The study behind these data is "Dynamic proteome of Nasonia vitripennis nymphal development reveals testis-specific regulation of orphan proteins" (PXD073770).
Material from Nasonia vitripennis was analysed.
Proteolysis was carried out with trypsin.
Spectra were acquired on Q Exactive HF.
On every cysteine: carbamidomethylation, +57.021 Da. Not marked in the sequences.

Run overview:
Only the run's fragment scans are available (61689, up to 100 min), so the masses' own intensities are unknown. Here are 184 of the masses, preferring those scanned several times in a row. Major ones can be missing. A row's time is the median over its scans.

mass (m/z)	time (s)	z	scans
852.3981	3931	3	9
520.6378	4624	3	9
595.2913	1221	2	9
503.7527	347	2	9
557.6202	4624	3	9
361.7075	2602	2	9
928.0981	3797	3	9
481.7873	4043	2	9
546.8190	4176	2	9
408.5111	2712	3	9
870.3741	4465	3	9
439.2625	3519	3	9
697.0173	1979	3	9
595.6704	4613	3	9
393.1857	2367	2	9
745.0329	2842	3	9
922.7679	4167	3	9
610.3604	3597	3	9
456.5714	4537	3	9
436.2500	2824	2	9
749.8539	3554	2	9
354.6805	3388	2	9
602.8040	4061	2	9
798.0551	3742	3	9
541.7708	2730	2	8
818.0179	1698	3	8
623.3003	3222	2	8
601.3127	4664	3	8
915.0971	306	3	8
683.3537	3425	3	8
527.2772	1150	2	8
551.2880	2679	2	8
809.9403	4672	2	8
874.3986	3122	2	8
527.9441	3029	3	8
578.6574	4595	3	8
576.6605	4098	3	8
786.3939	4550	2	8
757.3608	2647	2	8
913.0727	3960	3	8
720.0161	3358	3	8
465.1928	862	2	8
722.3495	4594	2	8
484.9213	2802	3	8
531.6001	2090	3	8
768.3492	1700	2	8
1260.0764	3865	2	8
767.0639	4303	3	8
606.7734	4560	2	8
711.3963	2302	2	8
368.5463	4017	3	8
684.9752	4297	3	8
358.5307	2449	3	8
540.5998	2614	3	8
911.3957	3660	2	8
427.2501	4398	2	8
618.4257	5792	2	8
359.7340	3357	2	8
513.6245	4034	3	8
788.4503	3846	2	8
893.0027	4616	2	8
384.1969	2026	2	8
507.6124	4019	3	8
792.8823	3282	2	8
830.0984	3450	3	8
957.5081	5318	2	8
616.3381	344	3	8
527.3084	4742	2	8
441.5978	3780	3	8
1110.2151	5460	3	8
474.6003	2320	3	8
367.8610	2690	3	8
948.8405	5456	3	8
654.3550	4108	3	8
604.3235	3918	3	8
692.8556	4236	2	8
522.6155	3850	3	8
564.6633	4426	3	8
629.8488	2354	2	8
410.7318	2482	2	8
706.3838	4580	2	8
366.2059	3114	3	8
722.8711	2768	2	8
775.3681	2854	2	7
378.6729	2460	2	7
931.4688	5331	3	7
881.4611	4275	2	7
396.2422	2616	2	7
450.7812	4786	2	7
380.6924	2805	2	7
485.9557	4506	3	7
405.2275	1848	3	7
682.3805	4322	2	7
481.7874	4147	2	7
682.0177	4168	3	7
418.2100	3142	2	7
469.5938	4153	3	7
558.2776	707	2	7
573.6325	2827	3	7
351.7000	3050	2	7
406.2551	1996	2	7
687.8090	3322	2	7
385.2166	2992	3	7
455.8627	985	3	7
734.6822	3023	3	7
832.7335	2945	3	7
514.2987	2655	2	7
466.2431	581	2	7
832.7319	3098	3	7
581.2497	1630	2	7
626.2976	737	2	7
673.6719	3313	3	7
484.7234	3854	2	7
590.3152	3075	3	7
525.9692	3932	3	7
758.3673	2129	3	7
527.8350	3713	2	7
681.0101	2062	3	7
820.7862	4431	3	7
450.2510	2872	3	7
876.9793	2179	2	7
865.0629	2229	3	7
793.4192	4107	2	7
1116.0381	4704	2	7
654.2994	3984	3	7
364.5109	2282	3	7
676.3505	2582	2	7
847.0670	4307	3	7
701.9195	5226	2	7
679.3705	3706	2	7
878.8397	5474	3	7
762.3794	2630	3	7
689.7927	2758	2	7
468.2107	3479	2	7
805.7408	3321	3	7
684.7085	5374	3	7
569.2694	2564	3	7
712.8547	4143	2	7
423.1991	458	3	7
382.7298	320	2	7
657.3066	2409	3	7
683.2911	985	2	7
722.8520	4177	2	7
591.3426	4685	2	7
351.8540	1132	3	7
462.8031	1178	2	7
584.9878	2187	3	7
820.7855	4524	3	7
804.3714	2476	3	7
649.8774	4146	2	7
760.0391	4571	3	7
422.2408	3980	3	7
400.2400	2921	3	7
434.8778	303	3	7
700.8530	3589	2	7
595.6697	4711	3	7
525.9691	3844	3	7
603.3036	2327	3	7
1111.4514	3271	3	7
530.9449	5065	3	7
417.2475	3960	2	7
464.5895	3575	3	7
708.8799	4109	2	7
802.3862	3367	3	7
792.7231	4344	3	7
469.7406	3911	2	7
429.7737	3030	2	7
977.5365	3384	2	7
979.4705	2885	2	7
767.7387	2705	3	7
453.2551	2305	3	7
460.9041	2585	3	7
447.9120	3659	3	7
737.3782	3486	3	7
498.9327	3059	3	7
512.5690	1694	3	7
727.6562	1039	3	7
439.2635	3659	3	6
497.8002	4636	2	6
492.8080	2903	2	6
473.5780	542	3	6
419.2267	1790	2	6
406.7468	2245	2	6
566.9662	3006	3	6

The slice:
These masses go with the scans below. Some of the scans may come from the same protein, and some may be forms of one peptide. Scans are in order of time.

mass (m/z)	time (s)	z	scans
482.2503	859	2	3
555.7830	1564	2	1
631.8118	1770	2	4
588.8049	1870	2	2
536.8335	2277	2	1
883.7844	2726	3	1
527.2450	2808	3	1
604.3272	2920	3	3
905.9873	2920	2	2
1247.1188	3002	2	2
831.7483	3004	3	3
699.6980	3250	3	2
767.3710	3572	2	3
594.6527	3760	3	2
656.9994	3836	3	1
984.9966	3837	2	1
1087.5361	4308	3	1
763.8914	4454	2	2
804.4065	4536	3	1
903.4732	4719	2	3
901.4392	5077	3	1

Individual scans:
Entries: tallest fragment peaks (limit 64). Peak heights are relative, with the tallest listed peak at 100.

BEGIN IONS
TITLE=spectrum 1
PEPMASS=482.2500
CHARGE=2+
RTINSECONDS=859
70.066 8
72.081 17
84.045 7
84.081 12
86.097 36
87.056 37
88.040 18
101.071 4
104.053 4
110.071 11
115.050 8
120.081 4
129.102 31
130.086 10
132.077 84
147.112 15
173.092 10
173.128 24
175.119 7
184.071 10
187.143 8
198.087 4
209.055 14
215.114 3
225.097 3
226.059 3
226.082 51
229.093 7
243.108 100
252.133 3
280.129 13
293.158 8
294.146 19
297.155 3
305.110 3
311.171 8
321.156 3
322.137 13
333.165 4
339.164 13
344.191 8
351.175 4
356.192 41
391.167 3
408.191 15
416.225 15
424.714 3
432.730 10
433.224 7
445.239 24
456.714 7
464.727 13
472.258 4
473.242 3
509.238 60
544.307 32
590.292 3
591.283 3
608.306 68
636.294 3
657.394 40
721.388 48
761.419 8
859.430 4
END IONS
Labelled peaks: {"y1 +K": 147.11, "y2 +M(ox)": 294.15, "y3 +N": 408.19, "y4 +T": 509.24, "y5 +V": 608.31, "y6 +L": 721.39, "b2 +NQ": 243.11, "b3 +L": 356.19, "y1-H2O": 129.10, "y1-NH3": 130.09, "y3-CH4SO": 344.19, "y3-NH3": 391.17, "y4-CH4SO": 445.24, "y5-CH4SO": 544.31, "y5-H2O": 590.29, "y5-NH3": 591.28, "y6-CH4SO": 657.39, "y7-H2O^2+": 416.23, "b2-H2O": 225.10, "b2-NH3": 226.08, "b3-NH3": 339.16, "a1": 87.06, "a2": 215.11, "parent-H2O^2+": 473.24, "immonium V": 72.08, "immonium Q-NH3": 84.05, "immonium K-NH3": 84.08, "immonium L/I": 86.10, "immonium Q": 101.07, "immonium M": 104.05}
Ranking:
* NQLVTNM(ox)K, probability 0.99

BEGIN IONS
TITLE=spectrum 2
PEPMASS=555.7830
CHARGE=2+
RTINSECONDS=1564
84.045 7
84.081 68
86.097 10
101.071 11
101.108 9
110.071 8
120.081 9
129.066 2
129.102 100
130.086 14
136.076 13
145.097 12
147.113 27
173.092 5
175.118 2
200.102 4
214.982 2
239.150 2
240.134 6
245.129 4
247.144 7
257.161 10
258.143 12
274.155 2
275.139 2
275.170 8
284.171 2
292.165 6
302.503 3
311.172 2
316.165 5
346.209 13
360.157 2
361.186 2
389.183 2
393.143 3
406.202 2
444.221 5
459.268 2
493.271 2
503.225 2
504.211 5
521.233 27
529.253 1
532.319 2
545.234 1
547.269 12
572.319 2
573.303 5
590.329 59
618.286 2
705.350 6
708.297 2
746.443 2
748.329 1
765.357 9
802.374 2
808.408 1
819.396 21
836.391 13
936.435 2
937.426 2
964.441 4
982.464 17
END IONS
Labelled peaks: {"y1 +K": 147.11, "y2 +Q": 275.17, "y3 +A": 346.21, "y4 +F": 493.27, "y4^2+": 247.14, "y5 +P": 590.33, "y6 +D": 705.35, "y7 +N": 819.40, "y8 +Y": 982.46, "b2 +KY": 292.17, "b3 +N": 406.20, "b4 +D": 521.23, "b5 +P": 618.29, "b6 +F": 765.36, "b7 +A": 836.39, "b8 +Q": 964.44, "y1-H2O": 129.10, "y1-NH3": 130.09, "y2-H2O": 257.16, "y2-NH3": 258.14, "y5-NH3": 573.30, "y7-NH3": 802.37, "b2-H2O": 274.16, "b2-NH3": 275.14, "b3-NH3": 389.18, "b4-H2O": 503.23, "b4-NH3": 504.21, "b6-NH3": 748.33, "a1": 101.11, "parent-NH3^2+": 547.27, "int AQ": 200.10, "int PF": 245.13, "int PFA": 316.17, "int DPF": 360.16, "int PFAQ": 444.22, "immonium Q-NH3": 84.05, "immonium K-NH3": 84.08, "immonium Q": 101.07, "immonium F": 120.08, "immonium Y": 136.08}
Ranking:
* KYNDPFAQK, probability 0.99

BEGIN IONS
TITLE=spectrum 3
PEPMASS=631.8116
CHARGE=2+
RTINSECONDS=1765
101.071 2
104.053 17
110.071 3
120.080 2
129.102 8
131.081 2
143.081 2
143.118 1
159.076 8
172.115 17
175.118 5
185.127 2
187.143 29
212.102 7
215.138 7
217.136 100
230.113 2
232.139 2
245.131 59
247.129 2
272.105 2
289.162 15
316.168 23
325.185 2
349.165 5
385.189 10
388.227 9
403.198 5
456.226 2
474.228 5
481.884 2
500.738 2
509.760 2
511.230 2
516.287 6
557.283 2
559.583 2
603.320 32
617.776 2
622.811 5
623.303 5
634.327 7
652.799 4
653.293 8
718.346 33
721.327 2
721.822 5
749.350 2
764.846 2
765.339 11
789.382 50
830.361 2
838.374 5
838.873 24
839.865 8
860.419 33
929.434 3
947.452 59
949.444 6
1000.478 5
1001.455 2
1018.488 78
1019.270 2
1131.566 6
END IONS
Labelled peaks: {"y1 +R": 175.12, "y2 +G": 232.14, "y3 +G": 289.16, "y4 +V": 388.23, "y5 +Q": 516.29, "y6 +S": 603.32, "y7 +D": 718.35, "y8 +A": 789.38, "y9 +A": 860.42, "y10 +S": 947.45, "y10^2+": 474.23, "y11 +A": 1018.49, "y12 +L": 1131.57, "b2 +ML": 245.13, "b3 +A": 316.17, "b4 +S": 403.20, "y10-H2O": 929.43, "y11-H2O": 1000.48, "y11-NH3": 1001.46, "y11-H2O^2+": 500.74, "y12-H2O^2+": 557.28, "b4-H2O": 385.19, "b5-H2O": 456.23, "a2": 217.14, "int AS-CO": 131.08, "int AA": 143.08, "int AS": 159.08, "int LA": 185.13, "int ASA-H2O": 212.10, "int ASA": 230.11, "immonium Q": 101.07, "immonium M": 104.05}
Ranking:
* MLASAADSQVGGR, probability 0.99

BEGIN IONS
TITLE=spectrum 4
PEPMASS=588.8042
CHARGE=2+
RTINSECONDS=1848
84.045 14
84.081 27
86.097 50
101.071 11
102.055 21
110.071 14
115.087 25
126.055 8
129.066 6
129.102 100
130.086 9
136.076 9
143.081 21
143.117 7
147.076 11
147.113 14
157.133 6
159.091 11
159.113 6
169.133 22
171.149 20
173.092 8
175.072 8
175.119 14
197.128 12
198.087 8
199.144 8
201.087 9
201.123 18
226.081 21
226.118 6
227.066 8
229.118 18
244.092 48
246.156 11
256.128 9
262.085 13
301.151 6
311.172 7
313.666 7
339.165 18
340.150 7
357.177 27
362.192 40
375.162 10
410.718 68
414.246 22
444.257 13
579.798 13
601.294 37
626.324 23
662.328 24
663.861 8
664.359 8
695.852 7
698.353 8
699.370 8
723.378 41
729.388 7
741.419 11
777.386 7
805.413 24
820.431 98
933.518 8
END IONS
Labelled peaks: {"y1 +R": 175.12, "y4 +AAP": 414.25, "y6 +PD": 626.32, "y6^2+": 313.67, "y7 +P": 723.38, "y7^2+": 362.19, "y8 +P": 820.43, "y8^2+": 410.72, "y9 +L": 933.52, "b2 +QD": 244.09, "b3 +L": 357.18, "b2-H2O": 226.08, "b2-NH3": 227.07, "b3-H2O": 339.17, "b3-NH3": 340.15, "a1": 101.07, "parent-H2O^2+": 579.80, "int AA-CO": 115.09, "int AA": 143.08, "int DL-CO": 201.12, "int DL": 229.12, "immonium Q-NH3": 84.05, "immonium L/I": 86.10}
Ranking:
* QDLPPPDAAPR, probability 0.99

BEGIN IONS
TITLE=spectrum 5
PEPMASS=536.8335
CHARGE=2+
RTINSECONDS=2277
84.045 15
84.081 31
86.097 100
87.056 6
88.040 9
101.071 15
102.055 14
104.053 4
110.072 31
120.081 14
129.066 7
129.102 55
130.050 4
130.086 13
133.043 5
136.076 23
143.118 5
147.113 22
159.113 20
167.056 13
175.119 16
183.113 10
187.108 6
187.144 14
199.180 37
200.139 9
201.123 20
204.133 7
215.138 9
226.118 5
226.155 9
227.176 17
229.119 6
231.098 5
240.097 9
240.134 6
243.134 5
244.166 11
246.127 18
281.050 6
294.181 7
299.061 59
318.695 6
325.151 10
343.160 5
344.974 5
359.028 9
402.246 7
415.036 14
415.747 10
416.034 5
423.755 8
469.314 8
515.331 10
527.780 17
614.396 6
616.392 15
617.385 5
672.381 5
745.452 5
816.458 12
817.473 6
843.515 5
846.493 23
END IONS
Labelled peaks: {"y1 +K": 147.11, "y5": 616.39, "y6 +E": 745.45, "y7 +T": 846.49, "y7^2+": 423.76, "b2 +LL": 227.18, "y1-H2O": 129.10, "y1-NH3": 130.09, "a2": 199.18, "immonium E-H2O": 84.05, "immonium K-NH3": 84.08, "immonium L/I": 86.10, "immonium E": 102.06}
Ranking:
* LLTEVEKLK, probability 0.99

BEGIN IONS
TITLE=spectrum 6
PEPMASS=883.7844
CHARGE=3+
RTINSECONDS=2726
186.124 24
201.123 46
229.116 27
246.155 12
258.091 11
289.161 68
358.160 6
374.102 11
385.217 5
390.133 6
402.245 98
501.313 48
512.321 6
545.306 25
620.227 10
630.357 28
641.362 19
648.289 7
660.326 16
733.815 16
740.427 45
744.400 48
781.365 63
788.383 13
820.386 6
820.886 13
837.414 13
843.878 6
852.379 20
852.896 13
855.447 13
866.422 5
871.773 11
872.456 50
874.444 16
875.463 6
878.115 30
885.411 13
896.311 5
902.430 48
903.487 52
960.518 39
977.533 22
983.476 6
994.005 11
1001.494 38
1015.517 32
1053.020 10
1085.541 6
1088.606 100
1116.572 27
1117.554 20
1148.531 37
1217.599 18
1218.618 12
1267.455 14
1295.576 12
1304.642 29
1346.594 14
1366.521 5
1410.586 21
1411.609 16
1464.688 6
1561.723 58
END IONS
Labelled peaks: {"y2 +AR": 246.16, "y5 +EAV": 545.31, "y6 +D": 660.33, "y7 +Q": 788.38, "y8 +N": 902.43, "y9 +L": 1015.52, "y10 +T": 1116.57, "y11 +T": 1217.60, "y12 +S": 1304.64, "y13 +C": 1464.69, "y14 +P": 1561.72, "y14^2+": 781.37, "b4": 512.32, "b5 +E": 641.36, "b6 +V": 740.43, "b7 +Y": 903.49, "b8 +G": 960.52, "b9 +K": 1088.61, "b15^2+": 874.44, "b18^2+ +NQD": 1053.02, "b19^2+ +E": 1117.55, "y8-NH3": 885.41, "parent-NH3^3+": 878.12, "int GK": 186.12, "int PC": 258.09}
Ranking:
* RLIEEVYGKPCSTTLNQDEAVAR, probability 0.99
Probable co-eluting peptide: DLEDM(ox)M(ox)EQNEVLNR (2+), giving b2 229.12, y2 289.16, b3 358.16, y3 402.25, y4 501.31, y5 630.36, y6 744.40, y7 872.46, y8 1001.49, y9 1148.53, y10 1295.58, y11 1410.59

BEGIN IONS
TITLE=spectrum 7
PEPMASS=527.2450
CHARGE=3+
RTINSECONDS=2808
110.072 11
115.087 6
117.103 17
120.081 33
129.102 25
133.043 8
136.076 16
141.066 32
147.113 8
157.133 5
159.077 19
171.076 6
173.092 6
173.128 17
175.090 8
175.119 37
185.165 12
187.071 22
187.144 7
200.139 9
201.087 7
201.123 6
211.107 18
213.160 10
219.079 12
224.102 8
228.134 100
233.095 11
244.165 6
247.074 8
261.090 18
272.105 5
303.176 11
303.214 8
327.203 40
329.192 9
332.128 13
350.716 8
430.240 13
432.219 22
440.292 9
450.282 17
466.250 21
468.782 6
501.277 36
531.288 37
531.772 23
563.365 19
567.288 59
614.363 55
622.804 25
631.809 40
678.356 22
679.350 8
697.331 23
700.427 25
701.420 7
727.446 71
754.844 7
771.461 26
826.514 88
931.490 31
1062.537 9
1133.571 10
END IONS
Labelled peaks: {"y1 +R": 175.12, "y2 +K": 303.21, "y3 +F": 450.28, "y4 +L": 563.37, "y5 +H": 700.43, "y5^2+": 350.72, "y6 +A": 771.46, "y7 +C": 931.49, "y7^2+": 466.25, "y8 +M": 1062.54, "y8^2+": 531.77, "y9 +A": 1133.57, "y9^2+": 567.29, "y10^2+ +E": 631.81, "y11^2+ +M": 697.33, "y12^2+ +D": 754.84, "b2 +AD": 187.07, "y10-H2O^2+": 622.80, "a2": 159.08, "int MEA": 332.13, "immonium H": 110.07, "immonium F": 120.08, "immonium C(cam)": 133.04}
Ranking:
* ADMEAMCAHLFKR, probability 0.99
Probable co-eluting peptide: VQVIIATPGR (2+), giving b2 228.13, b3 327.20, y3 329.19, y4 430.24, y5 501.28, y6 614.36, y7 727.45, y8 826.51

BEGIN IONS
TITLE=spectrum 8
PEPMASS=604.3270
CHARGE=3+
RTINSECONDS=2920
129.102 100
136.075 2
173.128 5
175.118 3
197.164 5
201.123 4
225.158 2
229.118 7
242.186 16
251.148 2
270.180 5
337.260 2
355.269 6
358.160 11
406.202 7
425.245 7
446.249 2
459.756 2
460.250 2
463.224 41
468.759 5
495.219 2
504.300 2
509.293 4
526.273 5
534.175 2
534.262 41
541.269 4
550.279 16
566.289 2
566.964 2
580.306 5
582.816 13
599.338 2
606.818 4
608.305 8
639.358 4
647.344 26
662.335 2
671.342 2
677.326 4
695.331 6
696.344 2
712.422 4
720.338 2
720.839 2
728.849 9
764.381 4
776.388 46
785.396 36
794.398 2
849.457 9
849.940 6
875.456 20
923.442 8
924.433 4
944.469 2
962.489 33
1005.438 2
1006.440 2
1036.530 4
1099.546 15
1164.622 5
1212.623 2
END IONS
Labelled peaks: {"y1 +R": 175.12, "y4 +GSS": 406.20, "y5 +G": 463.22, "y6 +A": 534.26, "y7 +L": 647.34, "y8 +E": 776.39, "y9 +V": 875.46, "y10 +S": 962.49, "y11 +H": 1099.55, "y11^2+": 550.28, "y12 +I": 1212.62, "y12^2+": 606.82, "y13^2+ +E": 671.34, "y14^2+ +D": 728.85, "y15^2+ +L": 785.40, "b2 +LK": 242.19, "b3 +L": 355.27, "b5 +DE": 599.34, "b6 +I": 712.42, "b7^2+ +H": 425.25, "b8^2+ +S": 468.76, "b10 +VE": 1164.62, "b10^2+": 582.82, "b11^2+ +L": 639.36, "y10-H2O": 944.47, "y11-H2O^2+": 541.27, "y13-H2O^2+": 662.34, "y14-NH3^2+": 720.34, "b2-NH3": 225.16, "b3-H2O": 337.26, "b8-H2O^2+": 459.76, "b8-NH3^2+": 460.25, "b9-H2O^2+": 509.29, "int LD-CO": 201.12, "int LD": 229.12, "int IH": 251.15, "int LDE": 358.16, "int DEIH": 495.22, "y14-NH3^2+ isotope": 720.84}
Ranking:
* LKLDEIHSVELAGGSSR, probability 0.99

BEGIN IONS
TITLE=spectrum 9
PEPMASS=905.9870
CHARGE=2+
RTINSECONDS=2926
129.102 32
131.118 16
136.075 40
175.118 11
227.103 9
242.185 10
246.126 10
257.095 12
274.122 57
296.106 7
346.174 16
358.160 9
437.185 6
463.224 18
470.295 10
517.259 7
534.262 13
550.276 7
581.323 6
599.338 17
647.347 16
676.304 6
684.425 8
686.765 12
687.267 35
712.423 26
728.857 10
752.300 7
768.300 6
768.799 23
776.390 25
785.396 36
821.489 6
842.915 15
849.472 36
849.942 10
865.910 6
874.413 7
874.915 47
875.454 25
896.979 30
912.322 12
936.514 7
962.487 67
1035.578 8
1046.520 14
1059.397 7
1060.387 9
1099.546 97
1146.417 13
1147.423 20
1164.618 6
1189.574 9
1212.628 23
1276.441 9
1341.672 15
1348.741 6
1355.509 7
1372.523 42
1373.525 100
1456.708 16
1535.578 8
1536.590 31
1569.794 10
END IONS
The same neutral mass as scan 8, in a different charge state and at about the same time. Shared peaks include scan 8's y8, y9, y10, y11, y11^2+, y12, y14^2+ and y15^2+.
Labelled peaks: {"y1 +R": 175.12, "y5": 463.22, "y6 +A": 534.26, "y7 +L": 647.35, "y8 +E": 776.39, "y9 +V": 875.45, "y10 +S": 962.49, "y11 +H": 1099.55, "y11^2+": 550.28, "y12 +I": 1212.63, "y13 +E": 1341.67, "y14 +D": 1456.71, "y14^2+": 728.86, "y15 +L": 1569.79, "y15^2+": 785.40, "b2 +LK": 242.19, "b4 +LD": 470.30, "b5 +E": 599.34, "b6 +I": 712.42, "b7 +H": 849.47, "b8 +S": 936.51, "b9 +V": 1035.58, "b10 +E": 1164.62, "b12 +LA": 1348.74, "b5-H2O": 581.32, "a6": 684.43, "a7": 821.49, "parent-H2O^2+": 896.98, "int LDE": 358.16}
Ranking:
* LKLDEIHSVELAGGSSR, probability 0.99
Probable co-eluting peptide: ICYPESFCCENSSR (2+), giving b2 274.12, b3 437.19, y6 752.30, y7 912.32, y8 1059.40, y11 1372.52, y12 1535.58

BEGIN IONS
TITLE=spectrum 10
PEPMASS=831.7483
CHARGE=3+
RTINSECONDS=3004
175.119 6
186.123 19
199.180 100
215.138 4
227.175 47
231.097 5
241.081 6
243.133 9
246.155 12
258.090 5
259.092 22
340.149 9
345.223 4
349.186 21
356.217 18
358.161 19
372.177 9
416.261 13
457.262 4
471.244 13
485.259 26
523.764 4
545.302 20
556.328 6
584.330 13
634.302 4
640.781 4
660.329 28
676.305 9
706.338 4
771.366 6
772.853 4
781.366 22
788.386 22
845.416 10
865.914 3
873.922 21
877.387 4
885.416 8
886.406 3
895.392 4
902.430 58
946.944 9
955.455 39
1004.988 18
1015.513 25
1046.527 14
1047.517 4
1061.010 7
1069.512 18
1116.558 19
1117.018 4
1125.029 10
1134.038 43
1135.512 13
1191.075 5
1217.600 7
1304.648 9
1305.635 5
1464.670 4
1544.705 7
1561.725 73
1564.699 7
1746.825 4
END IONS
Compared with scan 6, this peptide measures about 156.11 Da lighter. Recurring here: scan 6's y8, y9, y10, y11, y12, y13, y14 and y14^2+. Shifted by that mass: that scan's b4 to 356.22 (b3 here), b5 to 485.26 (b4 here), b6 to 584.33 (b5 here).
Labelled peaks: {"y1 +R": 175.12, "y2 +A": 246.16, "y3 +V": 345.22, "y4 +A": 416.26, "y5 +E": 545.30, "y6 +D": 660.33, "y7 +Q": 788.39, "y8 +N": 902.43, "y9 +L": 1015.51, "y10 +T": 1116.56, "y11 +T": 1217.60, "y12 +S": 1304.65, "y13 +C": 1464.67, "y14 +P": 1561.73, "y14^2+": 781.37, "y15^2+ +K": 845.42, "y16 +G": 1746.83, "y16^2+": 873.92, "y17^2+ +Y": 955.46, "y18^2+ +V": 1004.99, "y19^2+ +E": 1069.51, "y20^2+ +E": 1134.04, "b2 +LI": 227.18, "b3 +E": 356.22, "b4 +E": 485.26, "b5 +V": 584.33, "y7-NH3": 771.37, "y14-NH3": 1544.71, "y14-NH3^2+": 772.85, "y17-NH3^2+": 946.94, "y20-H2O^2+": 1125.03, "a2": 199.18, "a4": 457.26, "int GK": 186.12, "int TL": 215.14, "int EE-CO": 231.10, "int EE-H2O": 241.08, "int IE": 243.13, "int PC": 258.09, "int EE": 259.09, "int EEV-H2O": 340.15, "int YGK": 349.19, "int EEV": 358.16, "int IEE": 372.18, "int IEEV": 471.24}
Ranking:
* LIEEVYGKPCSTTLNQDEAVAR, probability 0.99

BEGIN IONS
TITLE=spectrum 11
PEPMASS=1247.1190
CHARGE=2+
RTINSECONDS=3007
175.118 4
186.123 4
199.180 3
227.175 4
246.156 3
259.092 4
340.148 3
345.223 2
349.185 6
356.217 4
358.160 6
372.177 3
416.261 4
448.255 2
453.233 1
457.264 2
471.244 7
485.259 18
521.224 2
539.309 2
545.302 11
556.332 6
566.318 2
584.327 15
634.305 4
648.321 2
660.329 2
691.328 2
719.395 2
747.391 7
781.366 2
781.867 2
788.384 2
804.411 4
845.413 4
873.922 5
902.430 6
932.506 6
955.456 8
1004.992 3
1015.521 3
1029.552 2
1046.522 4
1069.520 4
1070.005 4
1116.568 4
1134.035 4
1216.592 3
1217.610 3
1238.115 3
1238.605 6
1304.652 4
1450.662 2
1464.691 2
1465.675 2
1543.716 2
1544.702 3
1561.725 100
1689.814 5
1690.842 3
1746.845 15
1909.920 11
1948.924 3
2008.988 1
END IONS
The same neutral mass as scan 10, at another charge and at about the same time. Recurring here: that scan's y14^2+, y15^2+, y16, y16^2+, y17^2+, y18^2+, y19^2+ and y20^2+.
Labelled peaks: {"y1 +R": 175.12, "y2 +A": 246.16, "y3 +V": 345.22, "y4 +A": 416.26, "y5 +E": 545.30, "y6 +D": 660.33, "y7 +Q": 788.38, "y8 +N": 902.43, "y9 +L": 1015.52, "y10 +T": 1116.57, "y11 +T": 1217.61, "y12 +S": 1304.65, "y14 +PC": 1561.73, "y14^2+": 781.37, "y15 +K": 1689.81, "y15^2+": 845.41, "y16 +G": 1746.85, "y16^2+": 873.92, "y17 +Y": 1909.92, "y17^2+": 955.46, "y18 +V": 2008.99, "y18^2+": 1004.99, "y19^2+ +E": 1069.52, "y20^2+ +E": 1134.04, "b2 +LI": 227.18, "b3 +E": 356.22, "b4 +E": 485.26, "b5 +V": 584.33, "b6 +Y": 747.39, "b7 +G": 804.41, "b8 +K": 932.51, "b9 +P": 1029.55, "b17": 1948.92, "y14-H2O": 1543.72, "y14-NH3": 1544.70, "b5-H2O": 566.32, "a2": 199.18, "a4": 457.26, "a5": 556.33, "a6": 719.40, "parent-H2O^2+": 1238.12, "parent-NH3^2+": 1238.61, "int GK": 186.12, "int EE": 259.09, "int EEV-H2O": 340.15, "int YGK": 349.19, "int EEV": 358.16, "int IEE": 372.18, "int VYGK": 448.26, "int IEEV": 471.24, "int EEVY": 521.22, "y14^2+ isotope": 781.87}
Ranking:
* LIEEVYGKPCSTTLNQDEAVAR, probability 0.99

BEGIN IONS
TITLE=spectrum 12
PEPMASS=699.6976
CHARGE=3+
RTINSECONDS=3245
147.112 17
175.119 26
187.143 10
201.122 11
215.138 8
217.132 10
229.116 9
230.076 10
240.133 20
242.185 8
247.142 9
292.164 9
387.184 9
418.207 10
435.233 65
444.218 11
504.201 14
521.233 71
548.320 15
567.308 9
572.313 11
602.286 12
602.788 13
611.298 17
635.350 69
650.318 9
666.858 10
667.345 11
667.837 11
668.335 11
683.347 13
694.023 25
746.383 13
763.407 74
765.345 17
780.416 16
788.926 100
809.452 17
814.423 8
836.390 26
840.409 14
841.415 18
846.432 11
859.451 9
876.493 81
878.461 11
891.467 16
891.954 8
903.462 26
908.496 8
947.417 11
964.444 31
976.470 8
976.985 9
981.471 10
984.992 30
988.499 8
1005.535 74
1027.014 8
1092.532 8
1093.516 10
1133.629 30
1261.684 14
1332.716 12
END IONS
Against scan 2, this peptide measures about 986.52 Da heavier. Shared peaks include that scan's b2, b4, b6, b7 and b8. Moved by the same mass: that scan's y1 to 1133.63 (y9 here), y2 to 1261.68 (y10 here), y3 to 1332.72 (y11 here).
Labelled peaks: {"y1 +R": 175.12, "y3 +PY": 435.23, "y4 +L": 548.32, "y5 +S": 635.35, "y6 +Q": 763.41, "y7 +L": 876.49, "y8 +E": 1005.54, "y9 +K": 1133.63, "y9^2+": 567.31, "y10 +Q": 1261.68, "y11 +A": 1332.72, "y11^2+": 666.86, "y13^2+ +PF": 788.93, "y14^2+ +D": 846.43, "y15^2+ +N": 903.46, "y16^2+ +Y": 984.99, "b2 +KY": 292.16, "b4 +ND": 521.23, "b6 +PF": 765.35, "b7 +A": 836.39, "b8 +Q": 964.44, "b9 +K": 1092.53, "b10^2+ +E": 611.30, "b11^2+ +L": 667.84, "y3-NH3": 418.21, "y6-NH3": 746.38, "y7-NH3": 859.45, "y8-NH3": 988.50, "y13-NH3^2+": 780.42, "y16-NH3^2+": 976.47, "b4-NH3": 504.20, "b8-NH3": 947.42, "b10-H2O^2+": 602.29, "b10-NH3^2+": 602.79, "parent-NH3^3+": 694.02, "int SL": 201.12, "int ND": 230.08, "int PFAQK": 572.31, "b11^2+ isotope": 668.34}
Ranking:
* KYNDPFAQKELQSLPYR, probability 0.99

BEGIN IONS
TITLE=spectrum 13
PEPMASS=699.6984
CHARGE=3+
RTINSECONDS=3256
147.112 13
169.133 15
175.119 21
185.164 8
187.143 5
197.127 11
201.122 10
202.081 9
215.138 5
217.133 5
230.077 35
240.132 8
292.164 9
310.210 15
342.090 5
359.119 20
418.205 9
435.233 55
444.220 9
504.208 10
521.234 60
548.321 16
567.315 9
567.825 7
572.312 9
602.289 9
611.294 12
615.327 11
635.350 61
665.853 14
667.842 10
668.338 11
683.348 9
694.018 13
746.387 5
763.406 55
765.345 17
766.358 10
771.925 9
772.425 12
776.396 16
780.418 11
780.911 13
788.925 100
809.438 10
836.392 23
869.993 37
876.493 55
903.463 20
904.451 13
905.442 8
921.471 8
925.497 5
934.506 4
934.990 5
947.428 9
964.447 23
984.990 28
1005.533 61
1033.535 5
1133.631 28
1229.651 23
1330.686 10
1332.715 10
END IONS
The same precursor as scan 12 and at about the same time. The peaks in common include that scan's y7, y8, y9, y9^2+, y11, y13^2+, y15^2+ and y16^2+.
Labelled peaks: {"y1 +R": 175.12, "y3 +PY": 435.23, "y4 +L": 548.32, "y5 +S": 635.35, "y6 +Q": 763.41, "y7 +L": 876.49, "y8 +E": 1005.53, "y9 +K": 1133.63, "y9^2+": 567.32, "y11 +AQ": 1332.72, "y13^2+ +PF": 788.93, "y15^2+ +ND": 903.46, "y16^2+ +Y": 984.99, "b2 +KY": 292.16, "b4 +ND": 521.23, "b6 +PF": 765.35, "b7 +A": 836.39, "b8 +Q": 964.45, "b10^2+ +KE": 611.29, "b11^2+ +L": 667.84, "y3-NH3": 418.21, "y6-NH3": 746.39, "y13-NH3^2+": 780.42, "b4-NH3": 504.21, "b8-NH3": 947.43, "b10-H2O^2+": 602.29, "parent-NH3^3+": 694.02, "int SL": 201.12, "int ND-CO": 202.08, "int ND": 230.08, "int PFAQ": 444.22, "b11^2+ isotope": 668.34}
Ranking:
* KYNDPFAQKELQSLPYR, probability 0.99

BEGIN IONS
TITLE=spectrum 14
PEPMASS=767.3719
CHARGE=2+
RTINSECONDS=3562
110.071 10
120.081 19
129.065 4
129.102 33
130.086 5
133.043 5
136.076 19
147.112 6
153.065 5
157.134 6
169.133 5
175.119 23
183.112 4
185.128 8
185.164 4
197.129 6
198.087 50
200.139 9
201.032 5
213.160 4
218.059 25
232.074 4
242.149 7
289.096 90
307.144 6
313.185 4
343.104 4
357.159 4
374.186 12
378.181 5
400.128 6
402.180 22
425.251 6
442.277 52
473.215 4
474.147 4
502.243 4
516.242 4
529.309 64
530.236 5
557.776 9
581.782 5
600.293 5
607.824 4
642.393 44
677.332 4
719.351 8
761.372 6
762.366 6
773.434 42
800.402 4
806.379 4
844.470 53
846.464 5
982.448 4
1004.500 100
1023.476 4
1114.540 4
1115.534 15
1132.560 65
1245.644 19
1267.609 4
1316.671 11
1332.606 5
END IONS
Labelled peaks: {"y1 +R": 175.12, "y4 +PAV": 442.28, "y5 +S": 529.31, "y6 +L": 642.39, "y7 +M": 773.43, "y8 +A": 844.47, "y9 +C": 1004.50, "y10 +Q": 1132.56, "y11 +L": 1245.64, "y12 +A": 1316.67, "b2 +GC": 218.06, "b3 +A": 289.10, "b4 +L": 402.18, "b5 +Q": 530.24, "y4-NH3": 425.25, "y10-H2O": 1114.54, "y10-NH3": 1115.53, "y10-H2O^2+": 557.78, "a4": 374.19, "a5": 502.24, "int AL-CO": 157.13, "int AL": 185.13, "int CA": 232.07, "int LQ": 242.15, "int ALQ": 313.19, "int CALQ": 473.22, "immonium C(cam)": 133.04}
Ranking:
* GCALQCAMLSPAVR, probability 0.99

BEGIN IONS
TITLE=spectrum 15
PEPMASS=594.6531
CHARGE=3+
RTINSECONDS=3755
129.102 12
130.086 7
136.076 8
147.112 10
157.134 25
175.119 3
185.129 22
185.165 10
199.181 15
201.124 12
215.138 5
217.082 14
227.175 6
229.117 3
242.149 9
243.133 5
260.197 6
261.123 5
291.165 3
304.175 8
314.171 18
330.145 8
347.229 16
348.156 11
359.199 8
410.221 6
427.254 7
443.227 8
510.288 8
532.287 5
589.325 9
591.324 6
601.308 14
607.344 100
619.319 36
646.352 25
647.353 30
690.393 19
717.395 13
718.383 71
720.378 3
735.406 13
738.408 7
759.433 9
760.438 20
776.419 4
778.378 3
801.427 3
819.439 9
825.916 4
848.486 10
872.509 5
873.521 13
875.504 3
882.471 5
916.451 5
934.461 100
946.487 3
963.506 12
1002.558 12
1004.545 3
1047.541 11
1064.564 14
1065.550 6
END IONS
Labelled peaks: {"y1 +K": 147.11, "y2 +I": 260.20, "y3 +S": 347.23, "y4 +Y": 510.29, "y5 +P": 607.34, "y5^2+": 304.18, "y6 +Q": 735.41, "y7 +I": 848.49, "y8 +D": 963.51, "y9 +T": 1064.56, "b4": 532.29, "b5 +S": 619.32, "b6 +V": 718.38, "b7 +T": 819.44, "b7^2+": 410.22, "b8 +D": 934.46, "b9 +I": 1047.54, "y1-H2O": 129.10, "y1-NH3": 130.09, "y5-H2O": 589.33, "y6-H2O": 717.40, "y6-H2O^2+": 359.20, "y8-NH3": 946.49, "b5-H2O": 601.31, "b7-H2O": 801.43, "b8-H2O": 916.45, "a5": 591.32, "a6": 690.39, "int VT": 201.12, "int TD": 217.08, "int DI": 229.12, "int IQ": 242.15, "int PY": 261.12, "int PYS-H2O": 330.15, "int PYS": 348.16, "immonium Y": 136.08}
Ranking:
* VREFSVTDIQPYSIK, probability 0.99

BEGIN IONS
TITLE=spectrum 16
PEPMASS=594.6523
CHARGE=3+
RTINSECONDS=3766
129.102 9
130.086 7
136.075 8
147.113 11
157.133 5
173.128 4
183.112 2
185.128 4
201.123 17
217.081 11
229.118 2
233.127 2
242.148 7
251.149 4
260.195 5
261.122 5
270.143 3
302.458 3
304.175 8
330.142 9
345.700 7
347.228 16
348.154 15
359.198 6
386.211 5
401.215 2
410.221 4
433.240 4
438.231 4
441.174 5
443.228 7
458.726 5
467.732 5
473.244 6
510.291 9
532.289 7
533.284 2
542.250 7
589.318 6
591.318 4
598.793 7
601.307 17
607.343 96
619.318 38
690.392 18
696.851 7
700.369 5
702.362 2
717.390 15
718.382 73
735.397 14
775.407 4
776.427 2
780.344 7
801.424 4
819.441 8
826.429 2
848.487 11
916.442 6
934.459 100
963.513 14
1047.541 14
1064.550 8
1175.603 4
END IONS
The same precursor as scan 15 and at about the same time. The peaks in common include that scan's y3, y4, y5, y5^2+, y6, y7, y8 and y9.
Labelled peaks: {"y1 +K": 147.11, "y2 +I": 260.20, "y3 +S": 347.23, "y4 +Y": 510.29, "y5 +P": 607.34, "y5^2+": 304.18, "y6 +Q": 735.40, "y7 +I": 848.49, "y8 +D": 963.51, "y9 +T": 1064.55, "b4": 532.29, "b5 +S": 619.32, "b6 +V": 718.38, "b7 +T": 819.44, "b7^2+": 410.22, "b8 +D": 934.46, "b8^2+": 467.73, "b9 +I": 1047.54, "b10 +Q": 1175.60, "y1-H2O": 129.10, "y1-NH3": 130.09, "y6-H2O": 717.39, "y6-H2O^2+": 359.20, "b5-H2O": 601.31, "b6-H2O": 700.37, "b7-H2O": 801.42, "b7-H2O^2+": 401.22, "b8-H2O": 916.44, "b8-H2O^2+": 458.73, "a6": 690.39, "int VT-CO": 173.13, "int VT-H2O": 183.11, "int VT": 201.12, "int TD": 217.08, "int DI": 229.12, "int PY-CO": 233.13, "int IQ": 242.15, "int PY": 261.12, "int PYS-H2O": 330.14, "int PYS": 348.15, "immonium Y": 136.08}
Ranking:
* VREFSVTDIQPYSIK, probability 0.99

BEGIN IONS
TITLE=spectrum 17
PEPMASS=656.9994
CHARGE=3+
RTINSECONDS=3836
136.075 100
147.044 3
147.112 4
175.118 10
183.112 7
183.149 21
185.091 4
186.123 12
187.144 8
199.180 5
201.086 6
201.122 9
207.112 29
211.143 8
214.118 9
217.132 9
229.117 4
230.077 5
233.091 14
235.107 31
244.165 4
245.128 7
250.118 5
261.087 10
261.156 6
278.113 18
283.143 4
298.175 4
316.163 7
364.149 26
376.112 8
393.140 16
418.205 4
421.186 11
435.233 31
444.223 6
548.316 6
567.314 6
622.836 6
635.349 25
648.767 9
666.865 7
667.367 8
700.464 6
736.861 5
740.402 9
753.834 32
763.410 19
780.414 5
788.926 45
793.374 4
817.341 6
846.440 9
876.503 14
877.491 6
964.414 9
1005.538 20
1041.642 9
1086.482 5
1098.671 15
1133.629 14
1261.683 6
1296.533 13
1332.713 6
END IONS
Relative to scan 12, the neutral mass is about 128.09 Da lighter. Recurring here: that scan's y8, y9, y9^2+, y10, y11, y11^2+, y13^2+ and y14^2+. Moved by the same mass: scan 12's b4 to 393.14 (b3 here).
Labelled peaks: {"y1 +R": 175.12, "y3 +PY": 435.23, "y4 +L": 548.32, "y5 +S": 635.35, "y6 +Q": 763.41, "y8 +EL": 1005.54, "y9 +K": 1133.63, "y9^2+": 567.31, "y10 +Q": 1261.68, "y11 +A": 1332.71, "y11^2+": 666.87, "y12^2+ +F": 740.40, "y13^2+ +P": 788.93, "y14^2+ +D": 846.44, "b2 +YN": 278.11, "b3 +D": 393.14, "y3-NH3": 418.21, "y10-NH3^2+": 622.84, "y13-NH3^2+": 780.41, "b2-NH3": 261.09, "b3-NH3": 376.11, "a2": 250.12, "int SL-H2O": 183.11, "int LP-CO": 183.15, "int SL": 201.12, "int LP": 211.14, "int PF-CO": 217.13, "int ND": 230.08, "int PF": 245.13, "int SLP": 298.18, "int PFA": 316.16, "int PFAQ": 444.22, "immonium Y": 136.08, "y11^2+ isotope": 667.37}
Ranking:
* YNDPFAQKELQSLPYR, probability 0.99
Probable co-eluting peptide: YAEVPISNMFCHVCNK (3+), giving y1 147.11, b2 235.11, y2 261.16, b3 364.15, y3 421.19, y6 817.34, y7 964.41, y10 1296.53

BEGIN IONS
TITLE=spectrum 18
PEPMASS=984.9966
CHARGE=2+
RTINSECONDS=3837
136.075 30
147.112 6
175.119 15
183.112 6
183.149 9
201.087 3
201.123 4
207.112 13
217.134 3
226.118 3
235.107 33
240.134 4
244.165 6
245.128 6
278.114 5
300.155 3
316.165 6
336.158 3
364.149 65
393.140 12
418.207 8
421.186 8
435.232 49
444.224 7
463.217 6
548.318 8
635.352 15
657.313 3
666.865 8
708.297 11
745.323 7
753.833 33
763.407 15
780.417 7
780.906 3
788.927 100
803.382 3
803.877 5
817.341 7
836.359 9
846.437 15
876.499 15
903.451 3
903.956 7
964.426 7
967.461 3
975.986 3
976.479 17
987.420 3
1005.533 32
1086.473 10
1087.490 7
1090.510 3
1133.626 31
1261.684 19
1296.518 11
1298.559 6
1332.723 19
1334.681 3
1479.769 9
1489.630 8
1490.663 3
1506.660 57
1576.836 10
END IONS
The same neutral mass as scan 17, in a different charge state and at about the same time. The peaks in common include that scan's y6, y8, y9, y10, y11, y11^2+, y13^2+ and y14^2+.
Labelled peaks: {"y1 +R": 175.12, "y3 +PY": 435.23, "y4 +L": 548.32, "y5 +S": 635.35, "y6 +Q": 763.41, "y7 +L": 876.50, "y8 +E": 1005.53, "y9 +K": 1133.63, "y10 +Q": 1261.68, "y11 +A": 1332.72, "y11^2+": 666.87, "y13 +PF": 1576.84, "y13^2+": 788.93, "y14^2+ +D": 846.44, "y15^2+ +N": 903.45, "b2 +YN": 278.11, "b3 +D": 393.14, "b6 +PFA": 708.30, "b7 +Q": 836.36, "y3-NH3": 418.21, "y13-NH3^2+": 780.42, "parent-H2O^2+": 975.99, "parent-NH3^2+": 976.48, "int SL-H2O": 183.11, "int SL": 201.12, "int PF-CO": 217.13, "int PF": 245.13, "int PFA": 316.17, "int PFAQ": 444.22, "immonium Y": 136.08, "y15^2+ isotope": 903.96}
Ranking:
* YNDPFAQKELQSLPYR, probability 0.99
Probable co-eluting peptide: YAEVPISNMFCHVCNK (2+), giving y1 147.11, b2 235.11, b3 364.15, y3 421.19, b4 463.22, y5 657.31, y6 817.34, y10 1296.52, y12 1506.66

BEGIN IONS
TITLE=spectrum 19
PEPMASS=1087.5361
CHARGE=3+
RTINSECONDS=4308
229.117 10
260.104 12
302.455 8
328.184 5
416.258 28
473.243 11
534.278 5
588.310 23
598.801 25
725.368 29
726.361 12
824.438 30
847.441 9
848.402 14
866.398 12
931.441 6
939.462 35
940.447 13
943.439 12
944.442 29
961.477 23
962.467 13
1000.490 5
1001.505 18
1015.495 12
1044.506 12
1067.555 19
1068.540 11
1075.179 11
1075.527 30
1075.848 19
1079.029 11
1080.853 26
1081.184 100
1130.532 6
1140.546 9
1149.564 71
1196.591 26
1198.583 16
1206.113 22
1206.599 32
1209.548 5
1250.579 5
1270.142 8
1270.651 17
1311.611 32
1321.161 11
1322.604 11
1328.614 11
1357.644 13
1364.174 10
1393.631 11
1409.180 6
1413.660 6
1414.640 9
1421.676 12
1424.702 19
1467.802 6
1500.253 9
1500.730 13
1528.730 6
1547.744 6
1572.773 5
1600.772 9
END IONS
Labelled peaks: {"y3 +LQR": 416.26, "y5 +GD": 588.31, "y6 +H": 725.37, "y7 +V": 824.44, "y8 +D": 939.46, "y9 +K": 1067.56, "y9^2+": 534.28, "y10 +E": 1196.59, "y10^2+": 598.80, "y11 +D": 1311.61, "y12 +I": 1424.70, "y14^2+ +CF": 866.40, "y17^2+ +NIE": 1044.51, "y19^2+ +PI": 1149.56, "y20^2+ +L": 1206.11, "y21^2+ +K": 1270.14, "y23^2+ +ST": 1364.17, "y26^2+ +SAN": 1500.25, "b2 +QM": 260.10, "b8": 848.40, "b9 +L": 961.48, "y19-H2O^2+": 1140.55, "b9-NH3": 944.44, "b21-NH3^2+": 1209.55, "b25-NH3^2+": 1413.66, "parent-H2O^3+": 1080.85, "parent-NH3^3+": 1081.18, "int ID": 229.12, "y21^2+ isotope": 1270.65}
Ranking:
* QMSANSTKLPINIECFIDEKDVHGDLQR via the M+2 peak, probability 0.90
* QMSAN(deam)STKLPINIECFIDEKDVHGDLQR via the M+1 peak, probability 0.05

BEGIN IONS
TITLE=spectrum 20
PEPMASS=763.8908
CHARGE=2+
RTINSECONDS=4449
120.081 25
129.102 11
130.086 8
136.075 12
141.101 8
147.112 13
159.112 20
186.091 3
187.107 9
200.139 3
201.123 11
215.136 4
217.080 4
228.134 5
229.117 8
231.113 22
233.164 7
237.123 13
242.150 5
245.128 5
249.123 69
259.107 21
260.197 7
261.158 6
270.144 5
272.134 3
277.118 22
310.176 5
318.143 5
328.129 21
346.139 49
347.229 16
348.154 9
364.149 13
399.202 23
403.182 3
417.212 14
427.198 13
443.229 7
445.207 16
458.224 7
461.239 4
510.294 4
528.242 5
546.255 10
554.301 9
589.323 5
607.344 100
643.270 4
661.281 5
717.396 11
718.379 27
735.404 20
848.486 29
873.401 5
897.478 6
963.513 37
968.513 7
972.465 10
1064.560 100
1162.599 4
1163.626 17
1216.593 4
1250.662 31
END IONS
Compared with scan 16, this peptide measures about 255.17 Da lighter. Recurring here: scan 16's y2, y3, y4, y5, y6, y7, y8 and y9. Moved by the same mass: scan 16's b4 to 277.12 (b2 here), b5 to 364.15 (b3 here).
Labelled peaks: {"y1 +K": 147.11, "y2 +I": 260.20, "y3 +S": 347.23, "y4 +Y": 510.29, "y5 +P": 607.34, "y6 +Q": 735.40, "y7 +I": 848.49, "y8 +D": 963.51, "y9 +T": 1064.56, "y10 +V": 1163.63, "y11 +S": 1250.66, "b2 +EF": 277.12, "b3 +S": 364.15, "y1-H2O": 129.10, "y1-NH3": 130.09, "y6-H2O": 717.40, "y6-NH3": 718.38, "b2-H2O": 259.11, "b3-H2O": 346.14, "b4-H2O": 445.21, "b5-H2O": 546.26, "b6-H2O": 661.28, "a2": 249.12, "int SV-CO": 159.11, "int SV": 187.11, "int VT": 201.12, "int TD": 217.08, "int DI": 229.12, "int IQ": 242.15, "int PYS": 348.15, "int SVTD": 403.18, "int TDIQ": 458.22, "int PYSI": 461.24, "immonium F": 120.08, "immonium Y": 136.08}
Ranking:
* EFSVTDIQPYSIK, probability 0.99

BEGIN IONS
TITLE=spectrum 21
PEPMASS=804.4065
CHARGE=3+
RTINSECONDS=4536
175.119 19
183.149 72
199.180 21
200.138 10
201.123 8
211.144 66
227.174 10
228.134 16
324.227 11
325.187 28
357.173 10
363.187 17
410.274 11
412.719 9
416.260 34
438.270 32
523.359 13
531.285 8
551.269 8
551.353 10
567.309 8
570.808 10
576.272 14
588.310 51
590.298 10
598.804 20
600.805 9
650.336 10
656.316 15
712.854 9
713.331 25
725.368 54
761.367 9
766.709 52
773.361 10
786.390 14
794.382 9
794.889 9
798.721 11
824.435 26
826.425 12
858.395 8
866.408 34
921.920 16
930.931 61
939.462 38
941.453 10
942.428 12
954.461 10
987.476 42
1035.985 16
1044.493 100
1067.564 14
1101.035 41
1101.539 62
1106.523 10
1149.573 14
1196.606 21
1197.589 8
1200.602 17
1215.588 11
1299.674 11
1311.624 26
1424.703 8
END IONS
Labelled peaks: {"y1 +R": 175.12, "y3 +LQ": 416.26, "y4 +D": 531.29, "y5 +G": 588.31, "y6 +H": 725.37, "y6^2+": 363.19, "y7 +V": 824.44, "y7^2+": 412.72, "y8 +D": 939.46, "y9 +K": 1067.56, "y10 +E": 1196.61, "y10^2+": 598.80, "y11 +D": 1311.62, "y11^2+": 656.32, "y12 +I": 1424.70, "y12^2+": 712.85, "y13^2+ +F": 786.39, "y14^2+ +C": 866.41, "y15^2+ +E": 930.93, "y16^2+ +I": 987.48, "y17^2+ +N": 1044.49, "y18^2+ +I": 1101.04, "y19^3+ +P": 766.71, "b2 +LP": 211.14, "b3 +I": 324.23, "b4 +N": 438.27, "b5 +I": 551.35, "b13^2+": 794.38, "y15-H2O^2+": 921.92, "y17-NH3^2+": 1035.99, "b10-H2O": 1197.59, "a2": 183.15, "a4": 410.27, "a5": 523.36, "parent-NH3^3+": 798.72, "int IN-CO": 200.14, "int IN": 228.13, "int PIN": 325.19, "int NIE": 357.17, "int PINIE": 567.31, "b13^2+ isotope": 794.89, "y18^2+ isotope": 1101.54}
Ranking:
* LPINIECFIDEKDVHGDLQR, probability 0.99

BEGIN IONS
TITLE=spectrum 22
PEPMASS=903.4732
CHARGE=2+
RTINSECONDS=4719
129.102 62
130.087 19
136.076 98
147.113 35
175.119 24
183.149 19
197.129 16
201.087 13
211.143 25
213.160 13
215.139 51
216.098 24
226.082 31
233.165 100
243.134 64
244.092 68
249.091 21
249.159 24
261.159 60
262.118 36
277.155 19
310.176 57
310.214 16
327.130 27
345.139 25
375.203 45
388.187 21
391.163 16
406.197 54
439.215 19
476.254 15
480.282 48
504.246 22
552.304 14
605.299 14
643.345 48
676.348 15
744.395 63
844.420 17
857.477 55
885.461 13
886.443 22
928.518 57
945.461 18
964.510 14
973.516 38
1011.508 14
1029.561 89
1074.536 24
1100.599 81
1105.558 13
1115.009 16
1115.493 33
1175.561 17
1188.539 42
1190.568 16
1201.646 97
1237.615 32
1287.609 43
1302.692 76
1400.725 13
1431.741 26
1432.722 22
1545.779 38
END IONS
Labelled peaks: {"y1 +K": 147.11, "y2 +Y": 310.18, "y4 +GI": 480.28, "y5 +Y": 643.35, "y6 +T": 744.40, "y7 +L": 857.48, "y8 +A": 928.52, "y9 +T": 1029.56, "y10 +A": 1100.60, "y11 +T": 1201.65, "y12 +T": 1302.69, "y13 +E": 1431.74, "y14 +N": 1545.78, "b2 +LF": 261.16, "b3 +N": 375.20, "b4 +E": 504.25, "b5 +T": 605.30, "y1-H2O": 129.10, "y1-NH3": 130.09, "a2": 233.17, "a4": 476.25, "int LT-H2O": 197.13, "int LT": 215.14, "int NE-CO": 216.10, "int NE-H2O": 226.08, "int NE": 244.09, "int IY-CO": 249.16, "int FN": 262.12, "int IY": 277.16, "int NET-H2O": 327.13, "int NET": 345.14, "int FNE": 391.16, "immonium Y": 136.08}
Ranking:
* LFNETTATALTYGIYK, probability 0.99
Probable co-eluting peptide: ELYIVNETYEIYEK (2+), giving b2 243.13, b3 406.20, y4 552.30, y7 945.46, y9 1188.54, y10 1287.61

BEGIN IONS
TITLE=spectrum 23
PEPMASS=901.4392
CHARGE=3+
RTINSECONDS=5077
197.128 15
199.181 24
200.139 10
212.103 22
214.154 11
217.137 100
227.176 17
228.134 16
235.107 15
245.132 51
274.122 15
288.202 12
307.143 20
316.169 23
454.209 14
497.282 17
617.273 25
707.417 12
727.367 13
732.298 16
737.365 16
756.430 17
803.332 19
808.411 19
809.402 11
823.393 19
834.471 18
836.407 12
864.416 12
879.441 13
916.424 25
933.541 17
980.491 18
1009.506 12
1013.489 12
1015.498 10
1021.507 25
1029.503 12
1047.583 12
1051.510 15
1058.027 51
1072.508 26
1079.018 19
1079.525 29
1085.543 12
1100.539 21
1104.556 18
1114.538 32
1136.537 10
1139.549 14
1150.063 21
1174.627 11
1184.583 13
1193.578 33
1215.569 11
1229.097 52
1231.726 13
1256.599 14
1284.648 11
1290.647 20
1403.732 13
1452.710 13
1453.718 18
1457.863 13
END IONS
Labelled peaks: {"y2 +CK": 307.14, "y3 +F": 454.21, "y4 +Y": 617.27, "y5 +D": 732.30, "y6 +A": 803.33, "y7 +L": 916.42, "y8 +I": 1029.50, "y9 +A": 1100.54, "y10 +D": 1215.57, "y15^2+": 864.42, "y18^2+ +SQV": 1021.51, "y19^2+ +D": 1079.02, "y20^2+ +A": 1114.54, "y21^2+ +A": 1150.06, "y22^2+ +S": 1193.58, "y23^2+ +A": 1229.10, "b2 +ML": 245.13, "b3 +A": 316.17, "y22-H2O^2+": 1184.58, "b11-H2O": 1013.49, "a2": 217.14, "int IL-CO": 199.18, "int QV-CO": 200.14, "int IL": 227.18, "int QV": 228.13, "y19^2+ isotope": 1079.53}
Ranking:
* MLASAADSQVGGREIDAILADYFCK via the M+1 peak, probability 0.99

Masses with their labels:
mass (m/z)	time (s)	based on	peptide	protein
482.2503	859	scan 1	NQLVTNM(ox)K	97 kDa heat shock protein (A0A7M7H8Q3)
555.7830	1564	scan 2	KYNDPFAQK	97 kDa heat shock protein (A0A7M7H8Q3)
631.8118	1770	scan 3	MLASAADSQVGGR	97 kDa heat shock protein (A0A7M7H8Q3)
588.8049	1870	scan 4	QDLPPPDAAPR	97 kDa heat shock protein (A0A7M7H8Q3)
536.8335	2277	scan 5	LLTEVEKLK	97 kDa heat shock protein (A0A7M7H8Q3)
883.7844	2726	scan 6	RLIEEVYGKPCSTTLNQDEAVAR	97 kDa heat shock protein (A0A7M7H8Q3)
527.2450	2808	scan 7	ADMEAMCAHLFKR	97 kDa heat shock protein (A0A7M7H8Q3)
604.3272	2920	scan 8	LKLDEIHSVELAGGSSR	97 kDa heat shock protein (A0A7M7H8Q3)
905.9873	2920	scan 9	LKLDEIHSVELAGGSSR	97 kDa heat shock protein (A0A7M7H8Q3)
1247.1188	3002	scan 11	LIEEVYGKPCSTTLNQDEAVAR	97 kDa heat shock protein (A0A7M7H8Q3)
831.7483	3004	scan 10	LIEEVYGKPCSTTLNQDEAVAR	97 kDa heat shock protein (A0A7M7H8Q3)
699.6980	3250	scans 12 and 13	KYNDPFAQKELQSLPYR	97 kDa heat shock protein (A0A7M7H8Q3)
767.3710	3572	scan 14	GCALQCAMLSPAVR	97 kDa heat shock protein (A0A7M7H8Q3)
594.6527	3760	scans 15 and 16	VREFSVTDIQPYSIK	97 kDa heat shock protein (A0A7M7H8Q3)
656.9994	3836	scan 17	YNDPFAQKELQSLPYR	97 kDa heat shock protein (A0A7M7H8Q3)
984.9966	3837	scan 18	YNDPFAQKELQSLPYR	97 kDa heat shock protein (A0A7M7H8Q3)
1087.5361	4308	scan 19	QMSANSTKLPINIECFIDEKDVHGDLQR via the M+2 peak	97 kDa heat shock protein (A0A7M7H8Q3)
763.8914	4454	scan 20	EFSVTDIQPYSIK	97 kDa heat shock protein (A0A7M7H8Q3)
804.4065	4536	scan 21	LPINIECFIDEKDVHGDLQR	97 kDa heat shock protein (A0A7M7H8Q3)
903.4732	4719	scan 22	LFNETTATALTYGIYK	97 kDa heat shock protein (A0A7M7H8Q3)
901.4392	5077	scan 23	MLASAADSQVGGREIDAILADYFCK via the M+1 peak	97 kDa heat shock protein (A0A7M7H8Q3)

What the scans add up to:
- Scans 1, 2, 3, 4, 5, 6, 7, 8, 9, 10, 11, 12, 13, 14, 15, 16, 17, 18, 19, 20, 21, 22 and 23: 18 peptides of 97 kDa heat shock protein (A0A7M7H8Q3). These scans cover residues 57-64, 77-93, 173-199, 225-249, 269-277, 279-319, 333-349 and 355-406 of its 859 residues.